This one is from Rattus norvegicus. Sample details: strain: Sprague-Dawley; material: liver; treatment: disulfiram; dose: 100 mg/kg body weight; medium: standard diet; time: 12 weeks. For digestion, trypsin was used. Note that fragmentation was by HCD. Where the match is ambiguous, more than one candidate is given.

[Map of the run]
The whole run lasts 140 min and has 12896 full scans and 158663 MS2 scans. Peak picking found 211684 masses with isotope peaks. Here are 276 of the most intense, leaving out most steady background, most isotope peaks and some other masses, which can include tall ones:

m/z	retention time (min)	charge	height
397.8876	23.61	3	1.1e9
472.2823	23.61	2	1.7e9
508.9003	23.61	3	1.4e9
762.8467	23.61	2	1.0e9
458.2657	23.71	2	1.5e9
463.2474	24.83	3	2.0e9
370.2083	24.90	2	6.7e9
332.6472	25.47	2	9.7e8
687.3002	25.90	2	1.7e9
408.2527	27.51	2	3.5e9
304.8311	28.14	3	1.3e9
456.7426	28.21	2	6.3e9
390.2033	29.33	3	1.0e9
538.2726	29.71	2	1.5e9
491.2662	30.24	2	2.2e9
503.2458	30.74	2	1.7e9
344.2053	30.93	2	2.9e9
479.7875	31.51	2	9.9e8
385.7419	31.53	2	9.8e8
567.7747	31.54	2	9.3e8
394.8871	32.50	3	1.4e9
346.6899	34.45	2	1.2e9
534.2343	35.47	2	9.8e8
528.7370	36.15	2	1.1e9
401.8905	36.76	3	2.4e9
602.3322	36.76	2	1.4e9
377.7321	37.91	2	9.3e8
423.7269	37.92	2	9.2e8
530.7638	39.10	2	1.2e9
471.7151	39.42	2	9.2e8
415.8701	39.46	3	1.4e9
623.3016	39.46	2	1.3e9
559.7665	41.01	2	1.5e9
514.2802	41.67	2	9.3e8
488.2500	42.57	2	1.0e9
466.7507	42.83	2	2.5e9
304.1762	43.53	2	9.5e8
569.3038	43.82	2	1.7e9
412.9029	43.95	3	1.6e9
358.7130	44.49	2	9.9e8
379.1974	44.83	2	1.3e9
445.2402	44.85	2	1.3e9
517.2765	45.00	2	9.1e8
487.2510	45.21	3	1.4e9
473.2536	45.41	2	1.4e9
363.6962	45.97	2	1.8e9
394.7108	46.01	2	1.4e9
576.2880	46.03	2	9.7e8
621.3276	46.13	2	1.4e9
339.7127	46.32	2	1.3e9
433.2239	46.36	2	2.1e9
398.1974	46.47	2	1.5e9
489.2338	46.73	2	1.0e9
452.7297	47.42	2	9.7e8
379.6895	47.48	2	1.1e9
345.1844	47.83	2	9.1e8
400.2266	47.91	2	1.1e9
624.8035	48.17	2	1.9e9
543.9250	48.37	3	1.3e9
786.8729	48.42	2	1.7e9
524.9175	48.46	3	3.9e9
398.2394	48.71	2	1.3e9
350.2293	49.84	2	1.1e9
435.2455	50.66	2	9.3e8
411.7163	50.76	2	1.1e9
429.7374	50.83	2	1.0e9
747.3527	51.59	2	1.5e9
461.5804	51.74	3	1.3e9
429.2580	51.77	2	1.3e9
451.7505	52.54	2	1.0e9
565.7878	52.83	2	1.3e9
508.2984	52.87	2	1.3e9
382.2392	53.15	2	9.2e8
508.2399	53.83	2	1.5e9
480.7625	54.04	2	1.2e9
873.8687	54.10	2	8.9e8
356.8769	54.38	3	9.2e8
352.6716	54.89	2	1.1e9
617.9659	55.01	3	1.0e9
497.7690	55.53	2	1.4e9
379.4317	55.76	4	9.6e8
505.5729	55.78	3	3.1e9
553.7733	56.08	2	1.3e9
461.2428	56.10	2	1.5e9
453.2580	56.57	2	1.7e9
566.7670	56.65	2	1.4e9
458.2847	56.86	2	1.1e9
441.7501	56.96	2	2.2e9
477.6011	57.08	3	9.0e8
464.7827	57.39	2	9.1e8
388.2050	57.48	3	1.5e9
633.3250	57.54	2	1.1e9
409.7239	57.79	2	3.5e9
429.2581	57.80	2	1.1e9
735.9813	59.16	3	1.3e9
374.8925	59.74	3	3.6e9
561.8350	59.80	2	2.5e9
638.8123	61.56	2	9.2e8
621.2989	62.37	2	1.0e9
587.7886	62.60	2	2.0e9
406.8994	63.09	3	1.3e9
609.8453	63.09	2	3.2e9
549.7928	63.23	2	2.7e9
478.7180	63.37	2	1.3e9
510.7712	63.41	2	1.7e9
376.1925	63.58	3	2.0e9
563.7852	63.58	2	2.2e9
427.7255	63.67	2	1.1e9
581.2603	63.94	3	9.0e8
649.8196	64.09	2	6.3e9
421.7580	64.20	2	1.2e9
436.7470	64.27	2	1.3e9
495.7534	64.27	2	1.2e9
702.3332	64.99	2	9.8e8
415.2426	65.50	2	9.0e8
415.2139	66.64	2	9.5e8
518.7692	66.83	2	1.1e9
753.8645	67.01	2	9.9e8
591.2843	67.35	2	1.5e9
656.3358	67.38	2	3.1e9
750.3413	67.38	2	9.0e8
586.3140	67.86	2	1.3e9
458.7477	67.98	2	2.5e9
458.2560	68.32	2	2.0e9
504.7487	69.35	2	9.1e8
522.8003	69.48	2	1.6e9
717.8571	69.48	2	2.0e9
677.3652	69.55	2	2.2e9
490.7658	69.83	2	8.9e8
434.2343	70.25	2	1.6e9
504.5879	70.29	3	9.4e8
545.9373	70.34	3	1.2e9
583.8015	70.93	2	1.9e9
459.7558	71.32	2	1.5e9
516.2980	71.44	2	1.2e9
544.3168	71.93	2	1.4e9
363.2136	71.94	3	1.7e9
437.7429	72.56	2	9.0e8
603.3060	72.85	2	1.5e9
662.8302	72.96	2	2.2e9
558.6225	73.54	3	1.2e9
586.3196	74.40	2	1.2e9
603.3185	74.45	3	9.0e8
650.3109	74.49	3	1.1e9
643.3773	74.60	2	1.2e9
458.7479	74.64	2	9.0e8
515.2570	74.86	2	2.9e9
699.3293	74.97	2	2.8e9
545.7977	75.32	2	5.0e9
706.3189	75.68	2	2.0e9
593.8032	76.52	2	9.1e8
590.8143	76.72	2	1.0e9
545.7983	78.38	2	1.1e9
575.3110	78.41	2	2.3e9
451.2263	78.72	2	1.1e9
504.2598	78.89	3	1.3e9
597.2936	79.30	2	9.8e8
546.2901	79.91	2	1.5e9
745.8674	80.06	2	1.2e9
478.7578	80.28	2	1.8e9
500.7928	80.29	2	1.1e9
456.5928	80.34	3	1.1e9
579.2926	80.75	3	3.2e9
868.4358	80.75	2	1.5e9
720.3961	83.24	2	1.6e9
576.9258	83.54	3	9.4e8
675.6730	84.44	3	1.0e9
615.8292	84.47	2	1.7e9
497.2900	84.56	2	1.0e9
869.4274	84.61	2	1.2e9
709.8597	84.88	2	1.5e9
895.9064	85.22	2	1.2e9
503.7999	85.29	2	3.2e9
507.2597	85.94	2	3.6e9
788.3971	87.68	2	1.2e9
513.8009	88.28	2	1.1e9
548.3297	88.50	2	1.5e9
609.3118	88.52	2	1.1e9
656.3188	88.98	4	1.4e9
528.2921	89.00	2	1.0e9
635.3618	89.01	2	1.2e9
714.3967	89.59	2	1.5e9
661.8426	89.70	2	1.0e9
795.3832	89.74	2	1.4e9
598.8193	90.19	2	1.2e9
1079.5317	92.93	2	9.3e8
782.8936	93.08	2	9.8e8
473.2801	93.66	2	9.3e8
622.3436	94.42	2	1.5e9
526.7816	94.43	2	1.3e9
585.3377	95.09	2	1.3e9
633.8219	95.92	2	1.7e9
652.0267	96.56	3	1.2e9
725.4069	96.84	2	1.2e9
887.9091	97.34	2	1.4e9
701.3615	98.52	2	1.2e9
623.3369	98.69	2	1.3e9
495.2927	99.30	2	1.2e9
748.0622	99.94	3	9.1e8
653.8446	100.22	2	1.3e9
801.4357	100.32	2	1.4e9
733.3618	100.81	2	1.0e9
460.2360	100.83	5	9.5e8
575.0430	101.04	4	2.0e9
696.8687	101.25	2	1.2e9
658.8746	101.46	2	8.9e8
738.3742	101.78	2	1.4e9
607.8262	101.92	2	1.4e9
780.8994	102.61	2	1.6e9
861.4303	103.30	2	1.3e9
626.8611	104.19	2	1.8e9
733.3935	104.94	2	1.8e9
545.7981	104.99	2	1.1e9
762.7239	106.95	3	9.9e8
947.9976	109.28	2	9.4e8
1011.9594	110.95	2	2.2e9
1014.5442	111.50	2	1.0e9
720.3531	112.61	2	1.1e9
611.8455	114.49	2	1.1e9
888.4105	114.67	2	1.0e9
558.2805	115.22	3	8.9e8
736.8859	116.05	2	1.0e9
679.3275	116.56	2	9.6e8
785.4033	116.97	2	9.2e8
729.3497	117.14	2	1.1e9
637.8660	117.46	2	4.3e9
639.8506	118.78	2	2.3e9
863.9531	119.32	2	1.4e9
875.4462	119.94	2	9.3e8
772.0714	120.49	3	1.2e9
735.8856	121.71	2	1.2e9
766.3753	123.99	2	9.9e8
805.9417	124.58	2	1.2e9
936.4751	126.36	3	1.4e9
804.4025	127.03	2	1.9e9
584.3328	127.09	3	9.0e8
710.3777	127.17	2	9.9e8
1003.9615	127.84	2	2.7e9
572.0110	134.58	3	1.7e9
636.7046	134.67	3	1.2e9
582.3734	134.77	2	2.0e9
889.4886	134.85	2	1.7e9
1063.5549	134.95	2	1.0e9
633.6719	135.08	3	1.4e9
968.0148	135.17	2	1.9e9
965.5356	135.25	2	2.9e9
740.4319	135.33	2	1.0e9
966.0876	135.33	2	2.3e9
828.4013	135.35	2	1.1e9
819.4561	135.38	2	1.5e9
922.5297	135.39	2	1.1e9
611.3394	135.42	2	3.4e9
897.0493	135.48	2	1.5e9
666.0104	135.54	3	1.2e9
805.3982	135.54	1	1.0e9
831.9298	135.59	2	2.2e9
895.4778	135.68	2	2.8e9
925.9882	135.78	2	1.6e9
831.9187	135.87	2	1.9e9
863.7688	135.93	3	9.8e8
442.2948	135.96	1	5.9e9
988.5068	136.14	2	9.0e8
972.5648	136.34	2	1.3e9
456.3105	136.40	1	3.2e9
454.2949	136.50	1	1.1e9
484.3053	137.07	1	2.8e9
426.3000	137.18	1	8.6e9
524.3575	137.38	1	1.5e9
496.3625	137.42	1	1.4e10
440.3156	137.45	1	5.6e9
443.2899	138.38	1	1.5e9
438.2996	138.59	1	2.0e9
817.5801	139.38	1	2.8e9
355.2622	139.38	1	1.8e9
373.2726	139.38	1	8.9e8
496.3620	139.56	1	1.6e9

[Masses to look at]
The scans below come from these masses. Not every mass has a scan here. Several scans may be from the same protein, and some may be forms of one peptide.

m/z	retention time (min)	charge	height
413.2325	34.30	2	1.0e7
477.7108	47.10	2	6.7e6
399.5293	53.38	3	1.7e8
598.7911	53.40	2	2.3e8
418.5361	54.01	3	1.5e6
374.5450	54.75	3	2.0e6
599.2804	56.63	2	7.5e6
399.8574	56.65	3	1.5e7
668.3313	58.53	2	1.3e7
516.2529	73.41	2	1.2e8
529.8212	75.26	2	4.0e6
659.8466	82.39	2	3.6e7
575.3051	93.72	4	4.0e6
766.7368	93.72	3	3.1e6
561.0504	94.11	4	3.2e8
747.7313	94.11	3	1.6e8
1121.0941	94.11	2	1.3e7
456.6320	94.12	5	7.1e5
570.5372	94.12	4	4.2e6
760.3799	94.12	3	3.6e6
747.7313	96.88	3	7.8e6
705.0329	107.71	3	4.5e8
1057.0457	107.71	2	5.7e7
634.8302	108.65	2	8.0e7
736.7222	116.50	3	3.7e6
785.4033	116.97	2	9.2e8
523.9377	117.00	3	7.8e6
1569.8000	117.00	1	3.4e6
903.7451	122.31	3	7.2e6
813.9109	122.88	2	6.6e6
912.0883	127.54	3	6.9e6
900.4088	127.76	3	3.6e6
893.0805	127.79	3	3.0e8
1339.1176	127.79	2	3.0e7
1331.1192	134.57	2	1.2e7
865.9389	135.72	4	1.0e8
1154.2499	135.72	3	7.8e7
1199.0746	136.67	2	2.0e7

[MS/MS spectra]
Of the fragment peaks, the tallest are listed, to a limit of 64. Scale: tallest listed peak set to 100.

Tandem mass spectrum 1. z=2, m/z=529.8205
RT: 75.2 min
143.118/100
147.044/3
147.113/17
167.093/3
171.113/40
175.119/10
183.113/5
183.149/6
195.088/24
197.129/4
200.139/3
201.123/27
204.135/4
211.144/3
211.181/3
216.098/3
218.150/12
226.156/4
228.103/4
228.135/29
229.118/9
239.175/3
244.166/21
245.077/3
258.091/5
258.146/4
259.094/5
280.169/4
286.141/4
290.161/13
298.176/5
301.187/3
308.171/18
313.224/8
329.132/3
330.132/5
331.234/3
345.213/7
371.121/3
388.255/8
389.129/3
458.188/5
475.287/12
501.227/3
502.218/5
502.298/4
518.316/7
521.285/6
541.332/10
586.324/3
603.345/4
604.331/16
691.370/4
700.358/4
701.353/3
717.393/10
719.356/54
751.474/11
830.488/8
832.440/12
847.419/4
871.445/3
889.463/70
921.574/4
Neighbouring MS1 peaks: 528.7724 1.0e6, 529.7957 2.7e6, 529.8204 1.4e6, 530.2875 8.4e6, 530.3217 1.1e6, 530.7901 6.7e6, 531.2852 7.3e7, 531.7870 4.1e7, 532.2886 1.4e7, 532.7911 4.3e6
Identified fragments: y1 (147.113) | a2 (167.093) | b2 (195.088) | y2-H2O (226.156) | y2 (244.166) | b3-H2O (290.161) | b3 (308.171) | y3 (345.213) | y5 (541.332) | y7 (751.474) | y9 (921.574)
Assignment: HGIPIPVTPK - confident
Source protein: Argininosuccinate synthase (Ass1, P09034)

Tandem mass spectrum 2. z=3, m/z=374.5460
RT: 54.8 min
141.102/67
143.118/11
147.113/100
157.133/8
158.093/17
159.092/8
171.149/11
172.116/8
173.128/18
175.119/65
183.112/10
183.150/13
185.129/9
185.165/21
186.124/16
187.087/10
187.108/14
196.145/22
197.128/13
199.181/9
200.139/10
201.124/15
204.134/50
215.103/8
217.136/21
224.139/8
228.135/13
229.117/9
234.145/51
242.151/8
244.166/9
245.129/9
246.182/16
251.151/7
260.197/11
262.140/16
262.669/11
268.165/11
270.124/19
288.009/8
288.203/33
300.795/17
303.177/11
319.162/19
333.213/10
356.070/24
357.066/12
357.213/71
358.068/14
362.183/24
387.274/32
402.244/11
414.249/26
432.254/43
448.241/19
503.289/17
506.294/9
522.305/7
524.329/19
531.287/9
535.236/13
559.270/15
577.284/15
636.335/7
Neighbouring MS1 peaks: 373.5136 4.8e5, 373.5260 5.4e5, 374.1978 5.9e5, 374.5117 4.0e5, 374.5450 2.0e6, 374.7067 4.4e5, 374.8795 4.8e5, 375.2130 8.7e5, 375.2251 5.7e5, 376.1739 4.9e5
Identified fragments: y1 (147.113) | b1 (186.124) | y2 (234.145) | b2-NH3 (268.165) | y3 (333.213) | b3-H2O (414.249) | y4 (448.241) | y5-H2O (559.270) | y5 (577.284)
Assignment: (cam)-KVFIEDVSK - tentative; or K(cam)VFIEDVSK - tentative
The doubt is over which residue is modified.
Source protein: Argininosuccinate synthase (Ass1, P09034)

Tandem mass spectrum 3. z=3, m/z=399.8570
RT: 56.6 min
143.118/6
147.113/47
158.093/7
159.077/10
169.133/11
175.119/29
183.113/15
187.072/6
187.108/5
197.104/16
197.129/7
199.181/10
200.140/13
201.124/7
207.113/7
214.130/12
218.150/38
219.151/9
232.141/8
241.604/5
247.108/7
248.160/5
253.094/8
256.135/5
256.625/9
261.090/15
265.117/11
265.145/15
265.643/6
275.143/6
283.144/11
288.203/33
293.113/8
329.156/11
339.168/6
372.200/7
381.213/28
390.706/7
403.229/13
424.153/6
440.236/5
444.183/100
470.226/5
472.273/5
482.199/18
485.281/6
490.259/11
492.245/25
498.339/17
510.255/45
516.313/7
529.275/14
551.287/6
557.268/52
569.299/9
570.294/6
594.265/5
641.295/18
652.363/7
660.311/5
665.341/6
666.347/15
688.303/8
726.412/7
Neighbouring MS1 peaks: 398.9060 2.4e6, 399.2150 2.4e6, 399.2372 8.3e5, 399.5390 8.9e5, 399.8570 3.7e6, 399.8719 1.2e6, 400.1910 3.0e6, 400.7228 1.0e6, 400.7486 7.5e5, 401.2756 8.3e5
Identified fragments: y1 (147.113) | b2-NH3 (197.104) | y2-H2O (200.140) | y2-NH3 (201.124) | b2 (214.130) | y2 (218.150) | y2 isotope (219.151) | internal ME (261.090) | internal EY-CO (265.117) | internal EY (293.113) | b3 (329.156) | y3 (381.213) | internal MEY (424.153) | b4 (444.183) | b8-NH3 2+ (482.199) | y4-H2O (492.245) | y4 (510.255) | a5 (529.275) | b5 (557.268) | y5 (641.295) | a6 (660.311) | b6 (688.303)
Assignment: GRN(deam)DLMEYAK - confident
Source protein: Argininosuccinate synthase (Ass1, P09034)

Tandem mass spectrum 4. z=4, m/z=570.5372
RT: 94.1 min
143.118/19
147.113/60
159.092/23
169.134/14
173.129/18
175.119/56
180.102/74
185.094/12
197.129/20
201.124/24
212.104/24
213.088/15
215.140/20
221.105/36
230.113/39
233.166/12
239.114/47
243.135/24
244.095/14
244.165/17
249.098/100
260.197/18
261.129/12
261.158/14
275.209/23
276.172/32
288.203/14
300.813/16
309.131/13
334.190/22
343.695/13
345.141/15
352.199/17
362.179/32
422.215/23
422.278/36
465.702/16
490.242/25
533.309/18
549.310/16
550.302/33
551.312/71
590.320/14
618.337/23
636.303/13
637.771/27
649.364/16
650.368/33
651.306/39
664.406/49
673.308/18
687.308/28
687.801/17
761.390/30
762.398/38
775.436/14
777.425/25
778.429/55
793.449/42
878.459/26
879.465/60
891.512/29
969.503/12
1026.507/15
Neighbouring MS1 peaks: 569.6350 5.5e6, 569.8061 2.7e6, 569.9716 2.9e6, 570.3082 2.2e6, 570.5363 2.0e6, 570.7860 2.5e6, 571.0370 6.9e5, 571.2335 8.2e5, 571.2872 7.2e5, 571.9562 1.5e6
Identified fragments: y1 (147.113) | b2-H2O (212.104) | b2-NH3 (213.088) | b2 (230.113) | y2 (275.209) | b3 (345.141) | y3 (422.278) | y4-H2O (533.309) | b12 2+ (637.771) | y5 (664.406) | b13 2+ (687.308) | y6-H2O (775.436) | y6 (793.449)
Assignment: TQDPAKAPNTPDVLEIEFKK plus a calcium ion in place of two protons (+37.947 Da), site not determined - fairly confident
Source protein: Argininosuccinate synthase (Ass1, P09034)

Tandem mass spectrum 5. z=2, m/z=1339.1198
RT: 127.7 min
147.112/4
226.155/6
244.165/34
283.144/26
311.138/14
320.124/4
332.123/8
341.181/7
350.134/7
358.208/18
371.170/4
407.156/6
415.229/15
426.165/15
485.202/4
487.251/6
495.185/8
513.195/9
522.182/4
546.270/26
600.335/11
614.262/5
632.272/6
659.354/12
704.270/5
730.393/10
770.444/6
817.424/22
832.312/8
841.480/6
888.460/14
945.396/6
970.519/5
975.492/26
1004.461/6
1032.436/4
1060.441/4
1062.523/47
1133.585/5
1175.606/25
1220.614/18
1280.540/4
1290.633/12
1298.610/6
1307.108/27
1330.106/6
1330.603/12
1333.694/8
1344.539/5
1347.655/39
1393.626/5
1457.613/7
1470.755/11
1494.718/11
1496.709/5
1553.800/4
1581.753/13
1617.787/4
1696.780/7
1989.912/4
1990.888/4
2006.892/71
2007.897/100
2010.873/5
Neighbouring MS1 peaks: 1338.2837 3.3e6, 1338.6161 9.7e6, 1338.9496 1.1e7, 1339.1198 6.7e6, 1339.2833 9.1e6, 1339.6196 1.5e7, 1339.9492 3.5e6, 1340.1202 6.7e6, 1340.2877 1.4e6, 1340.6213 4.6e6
Identified fragments: y1 (147.112) | y2-H2O (226.155) | y2 (244.165) | y3-NH3 (341.181) | y3 (358.208) | b3 (371.170) | y4 (487.251) | y5 (600.335) | b6 (704.270) | y7 (770.444) | y8 (841.480) | b16-H2O 2+ (945.396) | y9 (970.519) | b9 (1060.441) | y10 (1133.585) | y11 (1220.614) | b11-CH4SO (1280.540) | parent-H2O 2+ (1330.106) | parent-NH3 2+ (1330.603) | y12 (1333.694) | b11 (1344.539) | b12-CH4SO (1393.626) | b12 (1457.613) | y13 (1470.755) | y14-CH4SO (1553.800) | y14 (1617.787)
Assignment: SPWSMDENLM(ox)HISYEAGILENPK - confident
Source protein: Argininosuccinate synthase (Ass1, P09034)

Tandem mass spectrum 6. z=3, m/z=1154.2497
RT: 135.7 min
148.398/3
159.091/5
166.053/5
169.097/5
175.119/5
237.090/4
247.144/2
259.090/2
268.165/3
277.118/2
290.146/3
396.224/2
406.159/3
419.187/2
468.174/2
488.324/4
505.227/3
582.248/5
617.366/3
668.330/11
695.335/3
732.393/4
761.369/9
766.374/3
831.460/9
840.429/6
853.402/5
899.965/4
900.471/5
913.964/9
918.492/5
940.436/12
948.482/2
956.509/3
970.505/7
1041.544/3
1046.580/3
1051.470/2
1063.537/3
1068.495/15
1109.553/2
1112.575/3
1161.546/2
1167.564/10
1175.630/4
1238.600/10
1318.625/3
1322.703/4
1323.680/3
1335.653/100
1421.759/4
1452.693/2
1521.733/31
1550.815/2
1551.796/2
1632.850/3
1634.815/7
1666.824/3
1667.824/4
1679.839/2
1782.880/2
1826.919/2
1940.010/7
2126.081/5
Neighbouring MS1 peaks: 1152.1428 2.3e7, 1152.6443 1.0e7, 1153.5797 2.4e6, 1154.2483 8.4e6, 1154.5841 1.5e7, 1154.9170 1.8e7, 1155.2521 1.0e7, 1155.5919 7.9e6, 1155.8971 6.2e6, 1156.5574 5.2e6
Identified fragments: immonium W (159.091) | internal PA (169.097) | y1 (175.119) | internal VF (247.144) | internal EE (259.090) | internal PAV (268.165) | internal EF (277.118) | y2 (290.146) | internal PAVQ (396.224) | internal EEF (406.159) | y3 (419.187) | b4 (488.324) | internal FIED (505.227) | y4 (582.248) | b5 (617.366) | y12 2+ (668.330) | y5 (695.335) | b6 (732.393) | y13 2+ (761.369) | y6 (766.374) | b7 (831.460) | b14 2+ (840.429) | y7 (853.402) | b15 2+ (913.964) | b8 (918.492) | y8 (940.436) | b16 2+ (970.505) | b9 (1046.580) | y9-NH3 (1051.470) | b17 2+ (1063.537) | y9 (1068.495) | y10 (1167.564) | b10 (1175.630) | y11 (1238.600) | y12-NH3 (1318.625) | b11 (1322.703) | y12 (1335.653) | b12 (1421.759) | y13 (1521.733) | b13 (1550.815) | y14 (1634.815) | y28 2+ (1666.824) | b14 (1679.839) | b15 (1826.919) | b16 (1940.010) | b17 (2126.081)
Assignment: KVFIEDVSKEFVEEFIWPAVQSSALYEDR - confident
Source protein: Argininosuccinate synthase (Ass1, P09034)

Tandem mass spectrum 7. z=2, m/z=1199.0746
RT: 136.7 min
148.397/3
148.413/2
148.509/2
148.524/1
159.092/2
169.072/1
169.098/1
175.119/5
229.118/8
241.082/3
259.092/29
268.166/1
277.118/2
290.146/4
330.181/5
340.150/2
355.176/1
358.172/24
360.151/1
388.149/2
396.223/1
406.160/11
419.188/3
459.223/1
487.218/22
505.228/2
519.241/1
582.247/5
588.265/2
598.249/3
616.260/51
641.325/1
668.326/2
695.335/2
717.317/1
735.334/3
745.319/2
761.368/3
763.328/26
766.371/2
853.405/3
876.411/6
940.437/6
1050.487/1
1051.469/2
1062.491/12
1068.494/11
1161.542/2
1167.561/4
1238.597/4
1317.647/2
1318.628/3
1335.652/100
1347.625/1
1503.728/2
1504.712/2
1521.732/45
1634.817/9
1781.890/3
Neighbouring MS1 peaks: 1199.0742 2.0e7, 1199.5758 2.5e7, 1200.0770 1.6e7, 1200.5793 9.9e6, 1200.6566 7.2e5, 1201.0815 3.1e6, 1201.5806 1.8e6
Against scan 6, this peptide measures about 1063.59 Da lighter. Shared peaks include that scan's y9, y10, y11, y12, y12 2+, y13, y13 2+ and y14. Shifted by that mass: that scan's b14 to 616.260 (b5 here), b15 to 763.328 (b6 here), b16 to 876.411 (b7 here), b17 to 1062.491 (b8 here).
Identified fragments: immonium W (159.092) | internal PA (169.098) | y1 (175.119) | internal VE (229.118) | internal EE(-h2o) (241.082) | internal PAV (268.166) | b2 (277.118) | y2 (290.146) | internal VEE(-h2o) (340.150) | internal WPA (355.176) | b3-H2O (358.172) | internal EE(-h2o)F (388.149) | internal PAVQ (396.223) | y3 (419.188) | b4-H2O (487.218) | b4 (505.228) | y4 (582.247) | a5 (588.265) | b5-H2O (598.249) | b5 (616.260) | y12 2+ (668.326) | y5 (695.335) | a6 (735.334) | b6-H2O (745.319) | y13 2+ (761.368) | b6 (763.328) | y6 (766.371) | y7 (853.405) | b7 (876.411) | y8 (940.437) | y9-H2O (1050.487) | y9-NH3 (1051.469) | b8 (1062.491) | y9 (1068.494) | y10 (1167.561) | y11 (1238.597) | y12-H2O (1317.647) | y12-NH3 (1318.628) | y12 (1335.652) | y13-H2O (1503.728) | y13-NH3 (1504.712) | y13 (1521.732) | y14 (1634.817) | y15 (1781.890)
Assignment: EFVEE(-h2o)FIWPAVQSSALYEDR - fairly confident
Source protein: Argininosuccinate synthase (Ass1, P09034)

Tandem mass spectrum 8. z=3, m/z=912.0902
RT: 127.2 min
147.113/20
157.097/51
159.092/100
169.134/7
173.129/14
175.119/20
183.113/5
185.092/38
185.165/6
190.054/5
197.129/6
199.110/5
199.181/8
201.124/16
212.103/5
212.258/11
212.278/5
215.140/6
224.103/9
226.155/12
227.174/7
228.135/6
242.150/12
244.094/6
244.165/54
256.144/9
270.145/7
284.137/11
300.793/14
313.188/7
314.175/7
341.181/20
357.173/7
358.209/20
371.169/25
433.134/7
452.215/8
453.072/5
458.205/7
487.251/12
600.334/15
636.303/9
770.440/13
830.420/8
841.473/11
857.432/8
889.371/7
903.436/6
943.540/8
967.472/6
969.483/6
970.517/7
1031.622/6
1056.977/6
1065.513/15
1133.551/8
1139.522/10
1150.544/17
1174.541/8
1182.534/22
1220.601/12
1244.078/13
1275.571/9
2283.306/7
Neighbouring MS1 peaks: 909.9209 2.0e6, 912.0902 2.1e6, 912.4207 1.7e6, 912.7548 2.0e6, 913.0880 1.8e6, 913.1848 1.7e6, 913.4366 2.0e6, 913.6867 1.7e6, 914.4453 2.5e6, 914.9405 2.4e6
Compared with scan 5, this peptide measures about 57.02 Da heavier. Shared peaks include that scan's y2, y3, y4, y5, y7, y8, y9 and y11.
Identified fragments: y1 (147.113) | a2 (157.097) | immonium W (159.092) | internal IS-CO (173.129) | internal IS-H2O (183.113) | b2 (185.092) | internal IL-CO (199.181) | internal IS (201.124) | internal NP (212.103) | y2-H2O (226.155) | internal IL (227.174) | internal NL (228.135) | internal AGI (242.150) | internal EN (244.094) | y2 (244.165) | internal PW-CO (256.144) | internal PW (284.137) | y3-NH3 (341.181) | y3 (358.209) | b3 (371.169) | b4 (458.205) | y4 (487.251) | y5 (600.334) | y7 (770.440) | y8 (841.473) | y9 (970.517) | y18 2+ (1065.513) | y20-CH4SO 2+ (1150.544) | y20 2+ (1182.534) | y11 (1220.601) | y21 2+ (1275.571)
Assignment: SPWSM(ox)DENLMH(cam)ISYEAGILENPK - leaning; or SPWSM(ox)DE(cam)NLMHISYEAGILENPK - doubtful
The doubt is over which residue is modified.
Source protein: Argininosuccinate synthase (Ass1, P09034), if the peptide is right

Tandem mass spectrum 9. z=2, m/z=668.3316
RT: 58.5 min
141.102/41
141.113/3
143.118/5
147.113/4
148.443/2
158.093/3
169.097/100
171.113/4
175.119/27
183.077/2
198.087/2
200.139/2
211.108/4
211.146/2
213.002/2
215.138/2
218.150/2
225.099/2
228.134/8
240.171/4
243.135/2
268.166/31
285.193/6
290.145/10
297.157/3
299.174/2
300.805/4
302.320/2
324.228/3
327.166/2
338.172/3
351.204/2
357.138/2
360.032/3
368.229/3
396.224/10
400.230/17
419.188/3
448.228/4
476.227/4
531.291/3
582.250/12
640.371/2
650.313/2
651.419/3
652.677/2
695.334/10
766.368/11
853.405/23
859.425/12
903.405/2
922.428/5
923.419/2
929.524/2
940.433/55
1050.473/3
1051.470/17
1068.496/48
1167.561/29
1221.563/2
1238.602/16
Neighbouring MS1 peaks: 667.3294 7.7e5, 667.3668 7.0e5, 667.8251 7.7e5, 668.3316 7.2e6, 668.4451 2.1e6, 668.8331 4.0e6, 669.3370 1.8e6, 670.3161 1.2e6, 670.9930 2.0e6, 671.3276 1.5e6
Against scan 6, this peptide measures about 2125.08 Da lighter. The peaks in common include scan 6's y4, y5, y6, y7, y8, y9, y10 and y11.
Identified fragments: a2 (141.102) | internal AV-CO (143.118) | y1-NH3 (158.093) | b2 (169.097) | internal AV (171.113) | y1 (175.119) | internal VQ-CO (200.139) | internal VQ (228.134) | a3 (240.171) | b3 (268.166) | y2 (290.145) | a4 (368.229) | b4 (396.224) | y3 (419.188) | y4 (582.250) | y5 (695.334) | y6 (766.368) | y7 (853.405) | y8-H2O (922.428) | y8-NH3 (923.419) | y8 (940.433) | y9-H2O (1050.473) | y9-NH3 (1051.470) | y9 (1068.496) | y10 (1167.561) | y11-NH3 (1221.563) | y11 (1238.602)
Assignment: PAVQSSALYEDR - confident
Source protein: Argininosuccinate synthase (Ass1, P09034)

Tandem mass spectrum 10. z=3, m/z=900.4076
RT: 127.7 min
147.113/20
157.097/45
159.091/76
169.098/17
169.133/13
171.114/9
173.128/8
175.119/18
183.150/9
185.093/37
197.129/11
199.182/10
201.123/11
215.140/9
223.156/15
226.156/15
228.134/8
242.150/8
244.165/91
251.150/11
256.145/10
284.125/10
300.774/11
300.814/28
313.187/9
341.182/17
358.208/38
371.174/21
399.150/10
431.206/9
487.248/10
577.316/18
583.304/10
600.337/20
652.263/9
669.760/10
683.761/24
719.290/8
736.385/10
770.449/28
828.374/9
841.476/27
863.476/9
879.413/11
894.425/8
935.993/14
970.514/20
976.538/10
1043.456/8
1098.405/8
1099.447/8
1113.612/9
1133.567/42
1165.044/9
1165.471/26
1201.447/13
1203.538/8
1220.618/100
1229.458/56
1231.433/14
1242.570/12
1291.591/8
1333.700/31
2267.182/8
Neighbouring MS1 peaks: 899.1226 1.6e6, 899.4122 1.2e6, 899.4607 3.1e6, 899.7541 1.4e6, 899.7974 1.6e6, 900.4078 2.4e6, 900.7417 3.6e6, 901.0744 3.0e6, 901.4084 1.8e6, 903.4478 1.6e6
Against scan 5, the neutral mass is about 21.98 Da heavier. Recurring here: scan 5's y4, y5, y7, y8, y9, y10, y11 and y12.
Identified fragments: y1 (147.113) | a2 (157.097) | immonium W (159.091) | internal GI (171.114) | internal IS-CO (173.128) | b2 (185.093) | internal IS (201.123) | internal HI-CO (223.156) | y2-H2O (226.156) | internal NL (228.134) | internal AGI (242.150) | y2 (244.165) | internal HI (251.150) | y3-NH3 (341.182) | y3 (358.208) | b3 (371.174) | y4 (487.248) | y5-NH3 (583.304) | y5 (600.337) | b11 2+ (683.761) | y7 (770.449) | y8 (841.476) | y9 (970.514) | b9 (1098.405) | y10 (1133.567) | y20 2+ (1165.044) | y11 (1220.618) | b10 (1229.458) | y12 (1333.700)
Assignment: SPWSM(ox)DENLMHISYEAGILENPK with a sodium ion in place of a proton (+21.982 Da) (unlocalised) - leaning; or SPWSMDENLM(ox)HISYEAGILENPK, carrying a sodium ion in place of a proton (+21.982 Da) at an undetermined site - doubtful
The doubt is over which residue is modified.
Source protein: Argininosuccinate synthase (Ass1, P09034)

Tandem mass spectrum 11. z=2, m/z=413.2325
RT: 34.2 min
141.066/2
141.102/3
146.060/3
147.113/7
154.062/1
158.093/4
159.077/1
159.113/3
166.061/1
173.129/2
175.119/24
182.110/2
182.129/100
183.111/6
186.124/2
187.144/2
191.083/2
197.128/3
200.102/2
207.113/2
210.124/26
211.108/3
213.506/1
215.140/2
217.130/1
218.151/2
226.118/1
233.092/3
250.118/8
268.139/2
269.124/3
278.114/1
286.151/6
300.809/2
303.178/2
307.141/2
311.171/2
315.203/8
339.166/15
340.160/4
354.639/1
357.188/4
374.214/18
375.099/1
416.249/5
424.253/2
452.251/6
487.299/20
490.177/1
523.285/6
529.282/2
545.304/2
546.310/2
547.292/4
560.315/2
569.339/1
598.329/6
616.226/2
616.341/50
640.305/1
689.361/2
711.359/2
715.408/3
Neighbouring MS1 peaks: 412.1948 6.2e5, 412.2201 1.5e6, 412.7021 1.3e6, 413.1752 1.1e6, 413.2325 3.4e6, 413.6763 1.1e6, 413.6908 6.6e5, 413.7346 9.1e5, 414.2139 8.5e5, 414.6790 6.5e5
Identified fragments: no ion series assigned
Assignment: not identified

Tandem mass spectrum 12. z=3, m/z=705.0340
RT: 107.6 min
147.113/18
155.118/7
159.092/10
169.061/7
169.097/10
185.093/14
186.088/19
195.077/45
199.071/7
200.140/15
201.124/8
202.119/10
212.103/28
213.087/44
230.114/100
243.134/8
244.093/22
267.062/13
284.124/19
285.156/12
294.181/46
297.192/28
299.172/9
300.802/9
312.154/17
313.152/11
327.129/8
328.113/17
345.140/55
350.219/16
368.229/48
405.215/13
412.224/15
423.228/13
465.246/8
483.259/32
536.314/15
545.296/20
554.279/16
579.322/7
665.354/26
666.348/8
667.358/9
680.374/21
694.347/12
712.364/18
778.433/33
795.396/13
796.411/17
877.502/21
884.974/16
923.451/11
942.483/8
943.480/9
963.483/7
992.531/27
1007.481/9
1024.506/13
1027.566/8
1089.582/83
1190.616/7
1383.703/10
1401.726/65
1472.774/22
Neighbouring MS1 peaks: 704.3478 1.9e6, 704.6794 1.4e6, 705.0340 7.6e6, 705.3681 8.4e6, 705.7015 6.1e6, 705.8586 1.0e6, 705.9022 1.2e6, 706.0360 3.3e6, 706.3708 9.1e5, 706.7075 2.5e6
Compared with scan 4, the neutral mass is about 166.04 Da lighter. Shared peaks include that scan's b2, b3 and y1.
Identified fragments: y1 (147.113) | internal PA (169.097) | internal AK (200.140) | a2 (202.119) | b2-H2O (212.103) | b2-NH3 (213.087) | b2 (230.114) | internal LE (243.134) | internal QD (244.093) | internal DPA (284.124) | y2 (294.181) | internal PAK (297.192) | internal PDV (312.154) | internal PNT (313.152) | b3-H2O (327.129) | b3-NH3 (328.113) | b3 (345.140) | internal PAKA (368.229) | b8 2+ (405.215) | y3 (423.228) | y9 2+ (545.296) | internal PDVLE (554.279) | internal PAKAPN (579.322) | y5 (665.354) | b7-H2O (694.347) | b7 (712.364) | y6 (778.433) | y7 (877.502) | y16 2+ (884.974) | b9 (923.451) | y17 2+ (942.483) | y8 (992.531) | b10-NH3 (1007.481) | b10 (1024.506) | y9 (1089.582) | y12-H2O (1383.703) | y12 (1401.726) | y13 (1472.774)
Assignment: TQDPAKAPNTPDVLEIEFK - confident
Source protein: Argininosuccinate synthase (Ass1, P09034)

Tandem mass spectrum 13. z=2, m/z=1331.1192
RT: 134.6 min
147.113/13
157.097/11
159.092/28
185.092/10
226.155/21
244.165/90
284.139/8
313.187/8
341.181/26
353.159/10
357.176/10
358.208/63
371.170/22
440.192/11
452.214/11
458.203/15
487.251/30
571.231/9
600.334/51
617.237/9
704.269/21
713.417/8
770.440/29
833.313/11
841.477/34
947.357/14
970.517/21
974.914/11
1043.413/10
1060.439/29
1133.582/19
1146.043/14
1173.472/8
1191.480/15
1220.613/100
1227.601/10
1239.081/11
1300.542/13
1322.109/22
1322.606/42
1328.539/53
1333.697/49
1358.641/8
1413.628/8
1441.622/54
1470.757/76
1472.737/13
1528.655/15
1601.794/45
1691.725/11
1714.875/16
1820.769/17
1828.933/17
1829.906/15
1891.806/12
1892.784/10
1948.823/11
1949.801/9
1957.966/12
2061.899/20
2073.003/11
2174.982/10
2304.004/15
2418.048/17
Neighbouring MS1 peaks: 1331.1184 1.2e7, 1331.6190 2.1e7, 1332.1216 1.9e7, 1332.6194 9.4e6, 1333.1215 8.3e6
Relative to scan 5, this peptide measures about 16.00 Da lighter. The peaks in common include scan 5's y5, y7, y8, y9, y10, y11, y12 and y13. Shifted by that mass: scan 5's b11 to 1328.539, b12 to 1441.622, y14 to 1601.794.
Identified fragments: y1 (147.113) | a2 (157.097) | immonium W (159.092) | b2 (185.092) | y2-H2O (226.155) | y2 (244.165) | internal PW (284.139) | y3-NH3 (341.181) | b3-H2O (353.159) | internal ENL (357.176) | y3 (358.208) | b3 (371.170) | b4-H2O (440.192) | b4 (458.203) | y4 (487.251) | b5-H2O (571.231) | y5 (600.334) | internal PWSMD (617.237) | b6 (704.269) | y6 (713.417) | y7 (770.440) | b7 (833.313) | y8 (841.477) | b8 (947.357) | y9 (970.517) | b17 2+ (974.914) | b9-NH3 (1043.413) | b9 (1060.439) | y10 (1133.582) | y20 2+ (1146.043) | b10-H2O (1173.472) | b10 (1191.480) | y11 (1220.613) | y21 2+ (1239.081) | a11 (1300.542) | parent-H2O 2+ (1322.109) | parent-NH3 2+ (1322.606) | b11 (1328.539) | y12 (1333.697) | a12 (1413.628) | b12 (1441.622) | y13 (1470.757) | b13 (1528.655) | y14 (1601.794) | b14 (1691.725) | y15 (1714.875) | b15 (1820.769) | y16 (1828.933) | b16 (1891.806) | b17 (1948.823) | y17 (1957.966) | b18 (2061.899) | y18 (2073.003) | b19 (2174.982)
Assignment: SPWSMDENLMHISYEAGILENPK - confident
Source protein: Argininosuccinate synthase (Ass1, P09034)

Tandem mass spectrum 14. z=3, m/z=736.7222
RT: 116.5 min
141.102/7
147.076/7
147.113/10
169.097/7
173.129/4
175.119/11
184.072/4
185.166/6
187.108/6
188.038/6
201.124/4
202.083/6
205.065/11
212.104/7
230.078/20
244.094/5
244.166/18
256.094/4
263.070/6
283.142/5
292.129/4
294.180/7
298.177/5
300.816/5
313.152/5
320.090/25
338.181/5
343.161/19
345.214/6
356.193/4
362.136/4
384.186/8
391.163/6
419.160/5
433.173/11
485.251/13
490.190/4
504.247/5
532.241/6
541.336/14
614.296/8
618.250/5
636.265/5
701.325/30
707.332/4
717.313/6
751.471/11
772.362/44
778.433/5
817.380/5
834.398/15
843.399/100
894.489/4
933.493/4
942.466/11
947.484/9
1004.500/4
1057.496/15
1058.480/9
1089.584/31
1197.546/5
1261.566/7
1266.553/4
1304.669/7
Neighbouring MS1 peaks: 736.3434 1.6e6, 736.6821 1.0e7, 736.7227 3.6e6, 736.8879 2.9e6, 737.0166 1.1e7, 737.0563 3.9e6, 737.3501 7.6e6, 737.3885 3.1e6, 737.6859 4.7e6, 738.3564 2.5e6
Identified fragments: y1 (147.113) | a2 (202.083) | b2 (230.078) | y2 (244.166) | b3 (343.161) | y3 (345.214) | y5 (541.336) | y7 (751.471) | y16 2+ (933.493)
Assignment: NDLMEYAKQH(cam)GIPIPVTPK - doubtful; or NDLMEYAK(cam)QHGIPIPVTPK - doubtful
The doubt is over which residue is modified.
Source protein: Argininosuccinate synthase (Ass1, P09034), if the peptide is right

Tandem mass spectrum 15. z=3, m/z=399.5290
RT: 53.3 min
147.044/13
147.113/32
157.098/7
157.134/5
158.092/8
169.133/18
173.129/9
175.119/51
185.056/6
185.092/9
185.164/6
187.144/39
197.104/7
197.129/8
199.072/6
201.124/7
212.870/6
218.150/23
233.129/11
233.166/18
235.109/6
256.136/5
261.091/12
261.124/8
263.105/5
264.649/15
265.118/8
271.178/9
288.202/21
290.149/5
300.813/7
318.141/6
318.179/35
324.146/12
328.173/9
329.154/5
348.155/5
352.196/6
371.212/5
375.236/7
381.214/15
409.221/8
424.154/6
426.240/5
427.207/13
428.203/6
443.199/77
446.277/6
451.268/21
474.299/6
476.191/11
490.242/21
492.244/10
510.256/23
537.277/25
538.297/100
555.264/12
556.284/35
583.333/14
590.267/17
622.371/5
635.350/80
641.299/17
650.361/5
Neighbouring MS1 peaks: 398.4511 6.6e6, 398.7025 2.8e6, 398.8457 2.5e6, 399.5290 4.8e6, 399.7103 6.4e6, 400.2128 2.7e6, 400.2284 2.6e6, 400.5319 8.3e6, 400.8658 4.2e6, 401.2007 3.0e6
Compared with scan 3, the neutral mass is about 0.98 Da lighter. The peaks in common include scan 3's y1, y2, y3, y4 and y5. Shifted by that mass: that scan's b3 to 328.173, b4 to 443.199, b5 to 556.284.
Identified fragments: y1 (147.113) | b2-NH3 (197.104) | y2-NH3 (201.124) | y2 (218.150) | b3 (328.173) | y3 (381.214) | internal MEY (424.154) | b4 (443.199) | y4-H2O (492.244) | y4 (510.256) | b5 (556.284) | y5 (641.299)
Assignment: GRNDLMEYAK - confident
Source protein: Argininosuccinate synthase (Ass1, P09034)

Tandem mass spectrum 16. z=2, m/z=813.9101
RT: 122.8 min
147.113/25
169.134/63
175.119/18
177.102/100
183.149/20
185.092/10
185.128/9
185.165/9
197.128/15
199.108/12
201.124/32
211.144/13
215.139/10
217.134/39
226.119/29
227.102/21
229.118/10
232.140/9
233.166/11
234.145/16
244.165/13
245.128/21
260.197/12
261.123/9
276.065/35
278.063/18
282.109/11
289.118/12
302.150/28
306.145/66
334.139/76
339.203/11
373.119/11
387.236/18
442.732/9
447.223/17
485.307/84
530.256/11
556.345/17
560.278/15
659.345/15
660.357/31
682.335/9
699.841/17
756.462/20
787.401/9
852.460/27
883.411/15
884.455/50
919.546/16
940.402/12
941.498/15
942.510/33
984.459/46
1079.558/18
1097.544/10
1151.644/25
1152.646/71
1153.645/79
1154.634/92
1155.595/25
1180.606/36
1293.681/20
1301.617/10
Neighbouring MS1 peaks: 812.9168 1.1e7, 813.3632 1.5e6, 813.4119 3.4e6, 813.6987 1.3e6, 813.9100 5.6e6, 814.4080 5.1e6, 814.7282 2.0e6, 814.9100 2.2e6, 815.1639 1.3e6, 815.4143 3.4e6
Identified fragments: y1 (147.113) | a1 (177.102) | y2 (260.197) | a2 (306.145) | b2 (334.139) | internal PQI (339.203) | b3 (447.223) | y4 (485.307) | b4-H2O (530.256) | y5 (556.345) | y7 (756.462) | y9 (1079.558) | y10 (1180.606) | y11 (1293.681)
Assignment: (cam)-FELTC(cam)YSLAPQIK - tentative; or FE(cam)LTC(cam)YSLAPQIK - doubtful
The doubt is over which residue is modified.
Source protein: Argininosuccinate synthase (Ass1, P09034), if the peptide is right

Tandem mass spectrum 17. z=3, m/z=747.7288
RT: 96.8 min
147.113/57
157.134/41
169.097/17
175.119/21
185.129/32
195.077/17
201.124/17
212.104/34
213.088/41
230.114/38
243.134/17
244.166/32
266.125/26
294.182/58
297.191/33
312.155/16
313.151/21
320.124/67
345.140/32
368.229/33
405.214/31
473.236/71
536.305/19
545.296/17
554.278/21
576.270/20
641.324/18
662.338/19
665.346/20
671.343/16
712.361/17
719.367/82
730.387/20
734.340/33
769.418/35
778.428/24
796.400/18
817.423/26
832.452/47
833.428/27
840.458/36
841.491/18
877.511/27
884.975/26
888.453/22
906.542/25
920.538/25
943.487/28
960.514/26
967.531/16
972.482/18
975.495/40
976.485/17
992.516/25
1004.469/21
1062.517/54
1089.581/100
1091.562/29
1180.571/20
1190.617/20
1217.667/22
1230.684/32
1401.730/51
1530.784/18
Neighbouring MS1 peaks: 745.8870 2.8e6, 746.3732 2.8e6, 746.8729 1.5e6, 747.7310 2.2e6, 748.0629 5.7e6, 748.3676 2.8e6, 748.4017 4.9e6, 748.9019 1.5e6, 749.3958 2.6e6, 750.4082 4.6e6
Relative to scan 4, this peptide measures about 37.96 Da lighter. Recurring here: that scan's b2, b3 and y1.
Identified fragments: y1 (147.113) | b2-H2O (212.104) | b2-NH3 (213.088) | b2 (230.114) | b3 (345.140) | b8 2+ (405.214) | b6 (641.324) | b7 (712.361) | y10 (1217.667)
Assignment: TQDPAKAPNTPDVLEIEFKK - fairly confident
Source protein: Argininosuccinate synthase (Ass1, P09034)
Likely also present: M(ox)KTEEVVGNFMQIGSQATQK (3+, m/z 748.03): y7 (719.367) | b6 (734.340) | y8 (832.452) | y9 (960.514) | b9 (1004.469)

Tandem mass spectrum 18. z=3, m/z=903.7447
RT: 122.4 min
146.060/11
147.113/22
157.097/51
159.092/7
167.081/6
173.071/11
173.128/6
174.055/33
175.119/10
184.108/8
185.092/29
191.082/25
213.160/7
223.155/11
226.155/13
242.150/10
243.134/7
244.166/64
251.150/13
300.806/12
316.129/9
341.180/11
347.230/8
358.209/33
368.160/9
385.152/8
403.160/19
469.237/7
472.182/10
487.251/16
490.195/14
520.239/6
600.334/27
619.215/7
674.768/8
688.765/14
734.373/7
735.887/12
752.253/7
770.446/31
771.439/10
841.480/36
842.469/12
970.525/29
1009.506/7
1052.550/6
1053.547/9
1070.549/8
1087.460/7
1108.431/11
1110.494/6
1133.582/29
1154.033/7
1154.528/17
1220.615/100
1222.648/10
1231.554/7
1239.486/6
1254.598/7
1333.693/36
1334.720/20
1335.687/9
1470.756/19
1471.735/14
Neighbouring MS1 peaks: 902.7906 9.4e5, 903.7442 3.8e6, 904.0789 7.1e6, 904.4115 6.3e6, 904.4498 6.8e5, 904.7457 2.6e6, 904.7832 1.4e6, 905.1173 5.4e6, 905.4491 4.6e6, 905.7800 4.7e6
Against scan 5, the neutral mass is about 31.99 Da heavier. Shared peaks include that scan's y5, y7, y8, y9, y10, y11, y12 and y13. Shifted by that mass: scan 5's b3 to 403.160.
Identified fragments: y1 (147.113) | a2 (157.097) | immonium W (159.092) | b2-H2O (167.081) | b2 (185.092) | internal HI-CO (223.155) | y2-H2O (226.155) | internal AGI (242.150) | internal LE (243.134) | y2 (244.166) | internal HI (251.150) | internal PW(diox) (316.129) | y3-NH3 (341.180) | y3 (358.209) | b3-H2O (385.152) | b3 (403.160) | y4-H2O (469.237) | b4-H2O (472.182) | y4 (487.251) | b4 (490.195) | y5 (600.334) | b5-H2O (619.215) | b11 2+ (688.765) | y13 2+ (735.887) | b6 (752.253) | y7 (770.446) | y8 (841.480) | y9 (970.525) | b9 (1108.431) | y10 (1133.582) | y20 2+ (1154.033) | y20 2+ isotope (1154.528) | y11 (1220.615) | y12 (1333.693) | y13 (1470.756)
Assignment: SPW(diox)SM(ox)DENLMHISYEAGILENPK - fairly confident
Source protein: Argininosuccinate synthase (Ass1, P09034)

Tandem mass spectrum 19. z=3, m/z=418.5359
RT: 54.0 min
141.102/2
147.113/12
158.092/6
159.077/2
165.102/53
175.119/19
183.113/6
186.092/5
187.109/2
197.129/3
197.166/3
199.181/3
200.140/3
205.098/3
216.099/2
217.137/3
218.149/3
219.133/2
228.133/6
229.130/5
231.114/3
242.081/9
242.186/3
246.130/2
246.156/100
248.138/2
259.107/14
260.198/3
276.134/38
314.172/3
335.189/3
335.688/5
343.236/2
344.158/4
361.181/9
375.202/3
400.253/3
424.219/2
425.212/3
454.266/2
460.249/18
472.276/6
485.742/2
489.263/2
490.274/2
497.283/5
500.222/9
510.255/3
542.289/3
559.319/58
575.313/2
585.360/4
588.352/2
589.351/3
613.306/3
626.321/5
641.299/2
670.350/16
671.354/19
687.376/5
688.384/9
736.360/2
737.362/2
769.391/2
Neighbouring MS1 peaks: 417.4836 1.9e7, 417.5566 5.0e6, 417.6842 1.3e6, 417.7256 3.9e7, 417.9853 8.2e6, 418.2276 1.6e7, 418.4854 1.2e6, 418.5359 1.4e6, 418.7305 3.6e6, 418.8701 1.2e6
Identified fragments: y1 (147.113) | y2-H2O (200.140) | y2 (218.149) | b4 (500.222) | y4 (510.255) | b5 (613.306) | y5 (641.299) | y6-NH3 (737.362)
Assignment: (cam)-GRNDLMEYAK - doubtful; or GRND(cam)LMEYAK - doubtful
The doubt is over which residue is modified.
Source protein: Argininosuccinate synthase (Ass1, P09034), if the peptide is right

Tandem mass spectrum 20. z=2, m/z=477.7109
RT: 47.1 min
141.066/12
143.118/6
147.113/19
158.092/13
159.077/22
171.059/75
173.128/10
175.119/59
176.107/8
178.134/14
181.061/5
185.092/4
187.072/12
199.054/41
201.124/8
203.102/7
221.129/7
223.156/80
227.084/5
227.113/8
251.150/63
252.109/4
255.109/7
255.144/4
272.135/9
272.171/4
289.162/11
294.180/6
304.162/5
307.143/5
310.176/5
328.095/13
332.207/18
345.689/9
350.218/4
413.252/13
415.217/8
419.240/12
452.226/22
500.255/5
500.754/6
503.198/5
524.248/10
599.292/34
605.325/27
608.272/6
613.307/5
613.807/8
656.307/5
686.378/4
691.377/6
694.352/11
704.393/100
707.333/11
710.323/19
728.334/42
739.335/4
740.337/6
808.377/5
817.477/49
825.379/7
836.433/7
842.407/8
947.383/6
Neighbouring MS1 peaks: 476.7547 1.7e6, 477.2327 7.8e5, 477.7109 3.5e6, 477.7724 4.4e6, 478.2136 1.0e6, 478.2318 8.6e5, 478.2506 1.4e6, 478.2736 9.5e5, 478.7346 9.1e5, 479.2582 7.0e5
Identified fragments: y1-NH3 (158.092) | y1 (175.119) | b2-H2O (227.084) | y2-NH3 (272.135) | y2 (289.162) | y3 (452.226) | b4 (503.198) | y4 (599.292) | y5 (710.323)
Assignment: M(ox)PE(-h2o)FYNR - doubtful
Source protein: Argininosuccinate synthase (Ass1, P09034), if the peptide is right

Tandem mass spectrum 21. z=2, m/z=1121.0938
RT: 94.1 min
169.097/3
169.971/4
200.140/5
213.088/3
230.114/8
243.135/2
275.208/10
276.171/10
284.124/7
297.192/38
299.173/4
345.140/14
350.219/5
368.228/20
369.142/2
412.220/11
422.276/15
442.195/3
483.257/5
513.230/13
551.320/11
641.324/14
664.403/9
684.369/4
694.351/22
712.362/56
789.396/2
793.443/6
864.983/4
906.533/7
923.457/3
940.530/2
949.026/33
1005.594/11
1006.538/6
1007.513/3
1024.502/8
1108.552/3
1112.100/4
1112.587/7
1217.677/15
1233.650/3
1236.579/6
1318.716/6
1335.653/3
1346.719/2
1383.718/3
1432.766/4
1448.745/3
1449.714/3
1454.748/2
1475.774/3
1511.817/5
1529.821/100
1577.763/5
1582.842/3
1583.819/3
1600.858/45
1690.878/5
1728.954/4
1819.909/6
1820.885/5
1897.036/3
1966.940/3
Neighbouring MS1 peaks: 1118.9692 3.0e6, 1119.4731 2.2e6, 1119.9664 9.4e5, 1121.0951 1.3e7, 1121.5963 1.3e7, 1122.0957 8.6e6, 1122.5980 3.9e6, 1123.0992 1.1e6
The same neutral mass as scan 17, in a different charge state, but 3 min earlier. Recurring here: that scan's b2, b3, b6, b7 and y10.
Identified fragments: internal PA (169.097) | internal AK (200.140) | b2-NH3 (213.088) | b2 (230.114) | internal LE (243.135) | y2 (275.208) | internal FK (276.171) | internal DPA (284.124) | internal PAK (297.192) | b3 (345.140) | internal PAKA (368.228) | internal DPAK (412.220) | y3 (422.276) | b4 (442.195) | b5 (513.230) | y4 (551.320) | b6 (641.324) | y5 (664.403) | a7 (684.369) | b7-H2O (694.351) | b7 (712.362) | b15 2+ (789.396) | y6 (793.443) | y15 2+ (864.983) | y7 (906.533) | b9 (923.457) | y17 2+ (949.026) | y8 (1005.594) | y18 2+ (1006.538) | b10 (1024.502) | parent-NH3 2+ (1112.587) | y10 (1217.677) | b12 (1236.579) | y11 (1318.716) | b13 (1335.653) | y12 (1432.766) | b14 (1448.745) | y13-H2O (1511.817) | y13 (1529.821) | b15 (1577.763) | y14-H2O (1582.842) | y14-NH3 (1583.819) | y14 (1600.858) | b16 (1690.878) | y15 (1728.954) | b17 (1819.909) | y17 (1897.036)
Assignment: TQDPAKAPNTPDVLEIEFKK - confident
Source protein: Argininosuccinate synthase (Ass1, P09034)

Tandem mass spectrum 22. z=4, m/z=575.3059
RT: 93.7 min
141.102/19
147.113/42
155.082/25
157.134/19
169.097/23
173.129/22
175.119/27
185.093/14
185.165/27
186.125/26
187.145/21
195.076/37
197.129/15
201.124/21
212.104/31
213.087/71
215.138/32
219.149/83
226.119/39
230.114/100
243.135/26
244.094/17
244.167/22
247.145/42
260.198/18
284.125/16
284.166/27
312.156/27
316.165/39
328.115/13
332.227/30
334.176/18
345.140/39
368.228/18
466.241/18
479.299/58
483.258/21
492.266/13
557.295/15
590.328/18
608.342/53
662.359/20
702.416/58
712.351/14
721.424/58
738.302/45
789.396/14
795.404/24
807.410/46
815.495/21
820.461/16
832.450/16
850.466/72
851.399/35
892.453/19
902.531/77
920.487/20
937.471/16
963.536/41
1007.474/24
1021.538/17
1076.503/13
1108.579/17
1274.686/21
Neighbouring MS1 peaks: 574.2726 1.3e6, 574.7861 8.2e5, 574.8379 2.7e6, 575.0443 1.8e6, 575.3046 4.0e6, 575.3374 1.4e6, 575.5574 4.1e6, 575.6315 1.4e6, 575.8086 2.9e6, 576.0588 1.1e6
Compared with scan 21, this peptide measures about 57.02 Da heavier. Recurring here: scan 21's b2, b3, b7 and b15 2+. Moved by the same mass: scan 21's y2 to 332.227, y3 to 479.299, y4 to 608.342, y5 to 721.424, y6 to 850.466.
Identified fragments: internal PA-CO (141.102) | y1 (147.113) | internal PA (169.097) | b2-H2O (212.104) | b2-NH3 (213.087) | internal LE-CO (215.138) | b2 (230.114) | internal LE (243.135) | internal QD (244.094) | internal DPA (284.125) | y6 3+ (284.166) | b6-H2O 2+ (312.156) | b3-NH3 (328.115) | y2 (332.227) | b3 (345.140) | internal PAKA (368.228) | y3 (479.299) | y4-H2O (590.328) | y4 (608.342) | b7 (712.351) | y5 (721.424) | b15 2+ (789.396) | y6-H2O (832.450) | y6 (850.466) | y16-NH3 2+ (920.487) | y7 (963.536) | b10-NH3 (1007.474) | y10 (1274.686)
Assignment: TQDPAKAPNTPDVLEIEFK(cam)K - fairly confident
Source protein: Argininosuccinate synthase (Ass1, P09034)

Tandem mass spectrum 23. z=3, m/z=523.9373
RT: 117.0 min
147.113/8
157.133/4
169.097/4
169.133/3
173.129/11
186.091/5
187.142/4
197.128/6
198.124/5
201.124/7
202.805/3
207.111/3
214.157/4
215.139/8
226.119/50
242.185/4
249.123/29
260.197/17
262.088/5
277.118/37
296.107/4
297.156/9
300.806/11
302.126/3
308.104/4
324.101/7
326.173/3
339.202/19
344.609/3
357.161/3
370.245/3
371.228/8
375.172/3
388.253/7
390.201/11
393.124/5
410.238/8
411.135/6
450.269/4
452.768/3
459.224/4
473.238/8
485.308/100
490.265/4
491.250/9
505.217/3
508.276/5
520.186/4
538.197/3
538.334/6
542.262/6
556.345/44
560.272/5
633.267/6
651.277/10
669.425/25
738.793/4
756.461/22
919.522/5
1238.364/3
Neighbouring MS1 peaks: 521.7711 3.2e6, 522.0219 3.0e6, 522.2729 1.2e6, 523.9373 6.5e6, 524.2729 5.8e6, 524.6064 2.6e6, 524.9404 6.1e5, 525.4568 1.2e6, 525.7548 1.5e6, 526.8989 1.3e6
Identified fragments: y1 (147.113) | internal AP (169.097) | internal SL-CO (173.129) | internal LT-CO (187.142) | internal LT-H2O (197.128) | internal PQ-CO (198.124) | internal SL (201.124) | internal LT (215.139) | internal PQ (226.119) | y2-H2O (242.185) | a2 (249.123) | y2 (260.197) | b2 (277.118) | internal C(cam)Y-CO (296.107) | internal APQ (297.156) | internal C(cam)Y (324.101) | internal PQI (339.202) | y3-H2O (370.245) | y3-NH3 (371.228) | y3 (388.253) | b3 (390.201) | internal C(cam)YS-H2O (393.124) | internal LAPQ (410.238) | internal C(cam)YS (411.135) | b4-H2O (473.238) | y4 (485.308) | b4 (491.250) | y5 (556.345) | b5-H2O (633.267) | b5 (651.277) | y6 (669.425) | y7 (756.461) | y8 (919.522)
Assignment: FELTC(cam)YSLAPQIK - confident
Source protein: Argininosuccinate synthase (Ass1, P09034)

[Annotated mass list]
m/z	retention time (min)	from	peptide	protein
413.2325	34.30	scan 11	not assigned	-
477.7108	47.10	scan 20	M(ox)PE(-h2o)FYNR (only a guess)	Ass1, if the peptide is right
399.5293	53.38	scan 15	GRNDLMEYAK	Ass1
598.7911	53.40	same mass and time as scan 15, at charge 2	GRNDLMEYAK	Ass1
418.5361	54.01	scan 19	(cam)-GRNDLMEYAK (only a guess)	Ass1, if the peptide is right
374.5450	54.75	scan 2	(cam)-KVFIEDVSK (site uncertain)	Ass1
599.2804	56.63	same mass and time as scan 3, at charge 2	GRN(deam)DLMEYAK	Ass1
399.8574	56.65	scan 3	GRN(deam)DLMEYAK	Ass1
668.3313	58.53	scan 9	PAVQSSALYEDR	Ass1
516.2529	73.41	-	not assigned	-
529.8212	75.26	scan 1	HGIPIPVTPK	Ass1
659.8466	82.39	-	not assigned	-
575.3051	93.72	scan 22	TQDPAKAPNTPDVLEIEFK(cam)K	Ass1
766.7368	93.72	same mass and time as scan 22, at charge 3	TQDPAKAPNTPDVLEIEFK(cam)K	Ass1
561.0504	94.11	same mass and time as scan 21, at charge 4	TQDPAKAPNTPDVLEIEFKK	Ass1
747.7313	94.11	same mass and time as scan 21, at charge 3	TQDPAKAPNTPDVLEIEFKK	Ass1
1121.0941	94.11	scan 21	TQDPAKAPNTPDVLEIEFKK	Ass1
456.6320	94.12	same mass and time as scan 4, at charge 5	TQDPAKAPNTPDVLEIEFKK with a calcium ion in place of two protons (+37.947 Da); the site is not settled	Ass1
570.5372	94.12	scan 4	TQDPAKAPNTPDVLEIEFKK with a calcium ion in place of two protons (+37.947 Da); the site is not settled	Ass1
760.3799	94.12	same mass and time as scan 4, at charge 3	TQDPAKAPNTPDVLEIEFKK and a calcium ion in place of two protons (+37.947 Da), position not fixed by the fragments	Ass1
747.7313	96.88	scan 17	TQDPAKAPNTPDVLEIEFKK	Ass1
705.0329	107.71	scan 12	TQDPAKAPNTPDVLEIEFK	Ass1
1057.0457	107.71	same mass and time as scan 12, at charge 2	TQDPAKAPNTPDVLEIEFK	Ass1
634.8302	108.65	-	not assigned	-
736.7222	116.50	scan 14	NDLMEYAKQH(cam)GIPIPVTPK (only a guess)	Ass1, if the peptide is right
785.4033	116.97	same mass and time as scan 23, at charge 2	FELTC(cam)YSLAPQIK	Ass1
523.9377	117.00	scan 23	FELTC(cam)YSLAPQIK	Ass1
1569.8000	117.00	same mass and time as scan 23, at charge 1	FELTC(cam)YSLAPQIK	Ass1
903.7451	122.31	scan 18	SPW(diox)SM(ox)DENLMHISYEAGILENPK	Ass1
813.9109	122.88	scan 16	(cam)-FELTC(cam)YSLAPQIK (uncertain)	Ass1, if the peptide is right
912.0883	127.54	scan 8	SPWSM(ox)DENLMH(cam)ISYEAGILENPK (uncertain)	Ass1, if the peptide is right
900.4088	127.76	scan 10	SPWSM(ox)DENLMHISYEAGILENPK with a sodium ion in place of a proton (+21.982 Da) (unlocalised) (site uncertain)	Ass1
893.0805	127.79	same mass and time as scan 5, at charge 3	SPWSMDENLM(ox)HISYEAGILENPK	Ass1
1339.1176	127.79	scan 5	SPWSMDENLM(ox)HISYEAGILENPK	Ass1
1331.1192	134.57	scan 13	SPWSMDENLMHISYEAGILENPK	Ass1
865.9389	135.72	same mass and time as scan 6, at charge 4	KVFIEDVSKEFVEEFIWPAVQSSALYEDR	Ass1
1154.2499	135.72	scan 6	KVFIEDVSKEFVEEFIWPAVQSSALYEDR	Ass1
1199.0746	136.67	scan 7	EFVEE(-h2o)FIWPAVQSSALYEDR	Ass1

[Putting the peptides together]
- Scans 1, 2, 3, 4, 5, 6, 7, 9, 10, 12, 13, 15, 17, 18, 21, 22 and 23: 10 peptides of Argininosuccinate synthase (Ass1, P09034). These scans cover residues 58-86, 128-140, 156-165, 167-199 and 210-229 of its 412 residues. Scans 8, 14, 16, 19 and 20 may belong here too.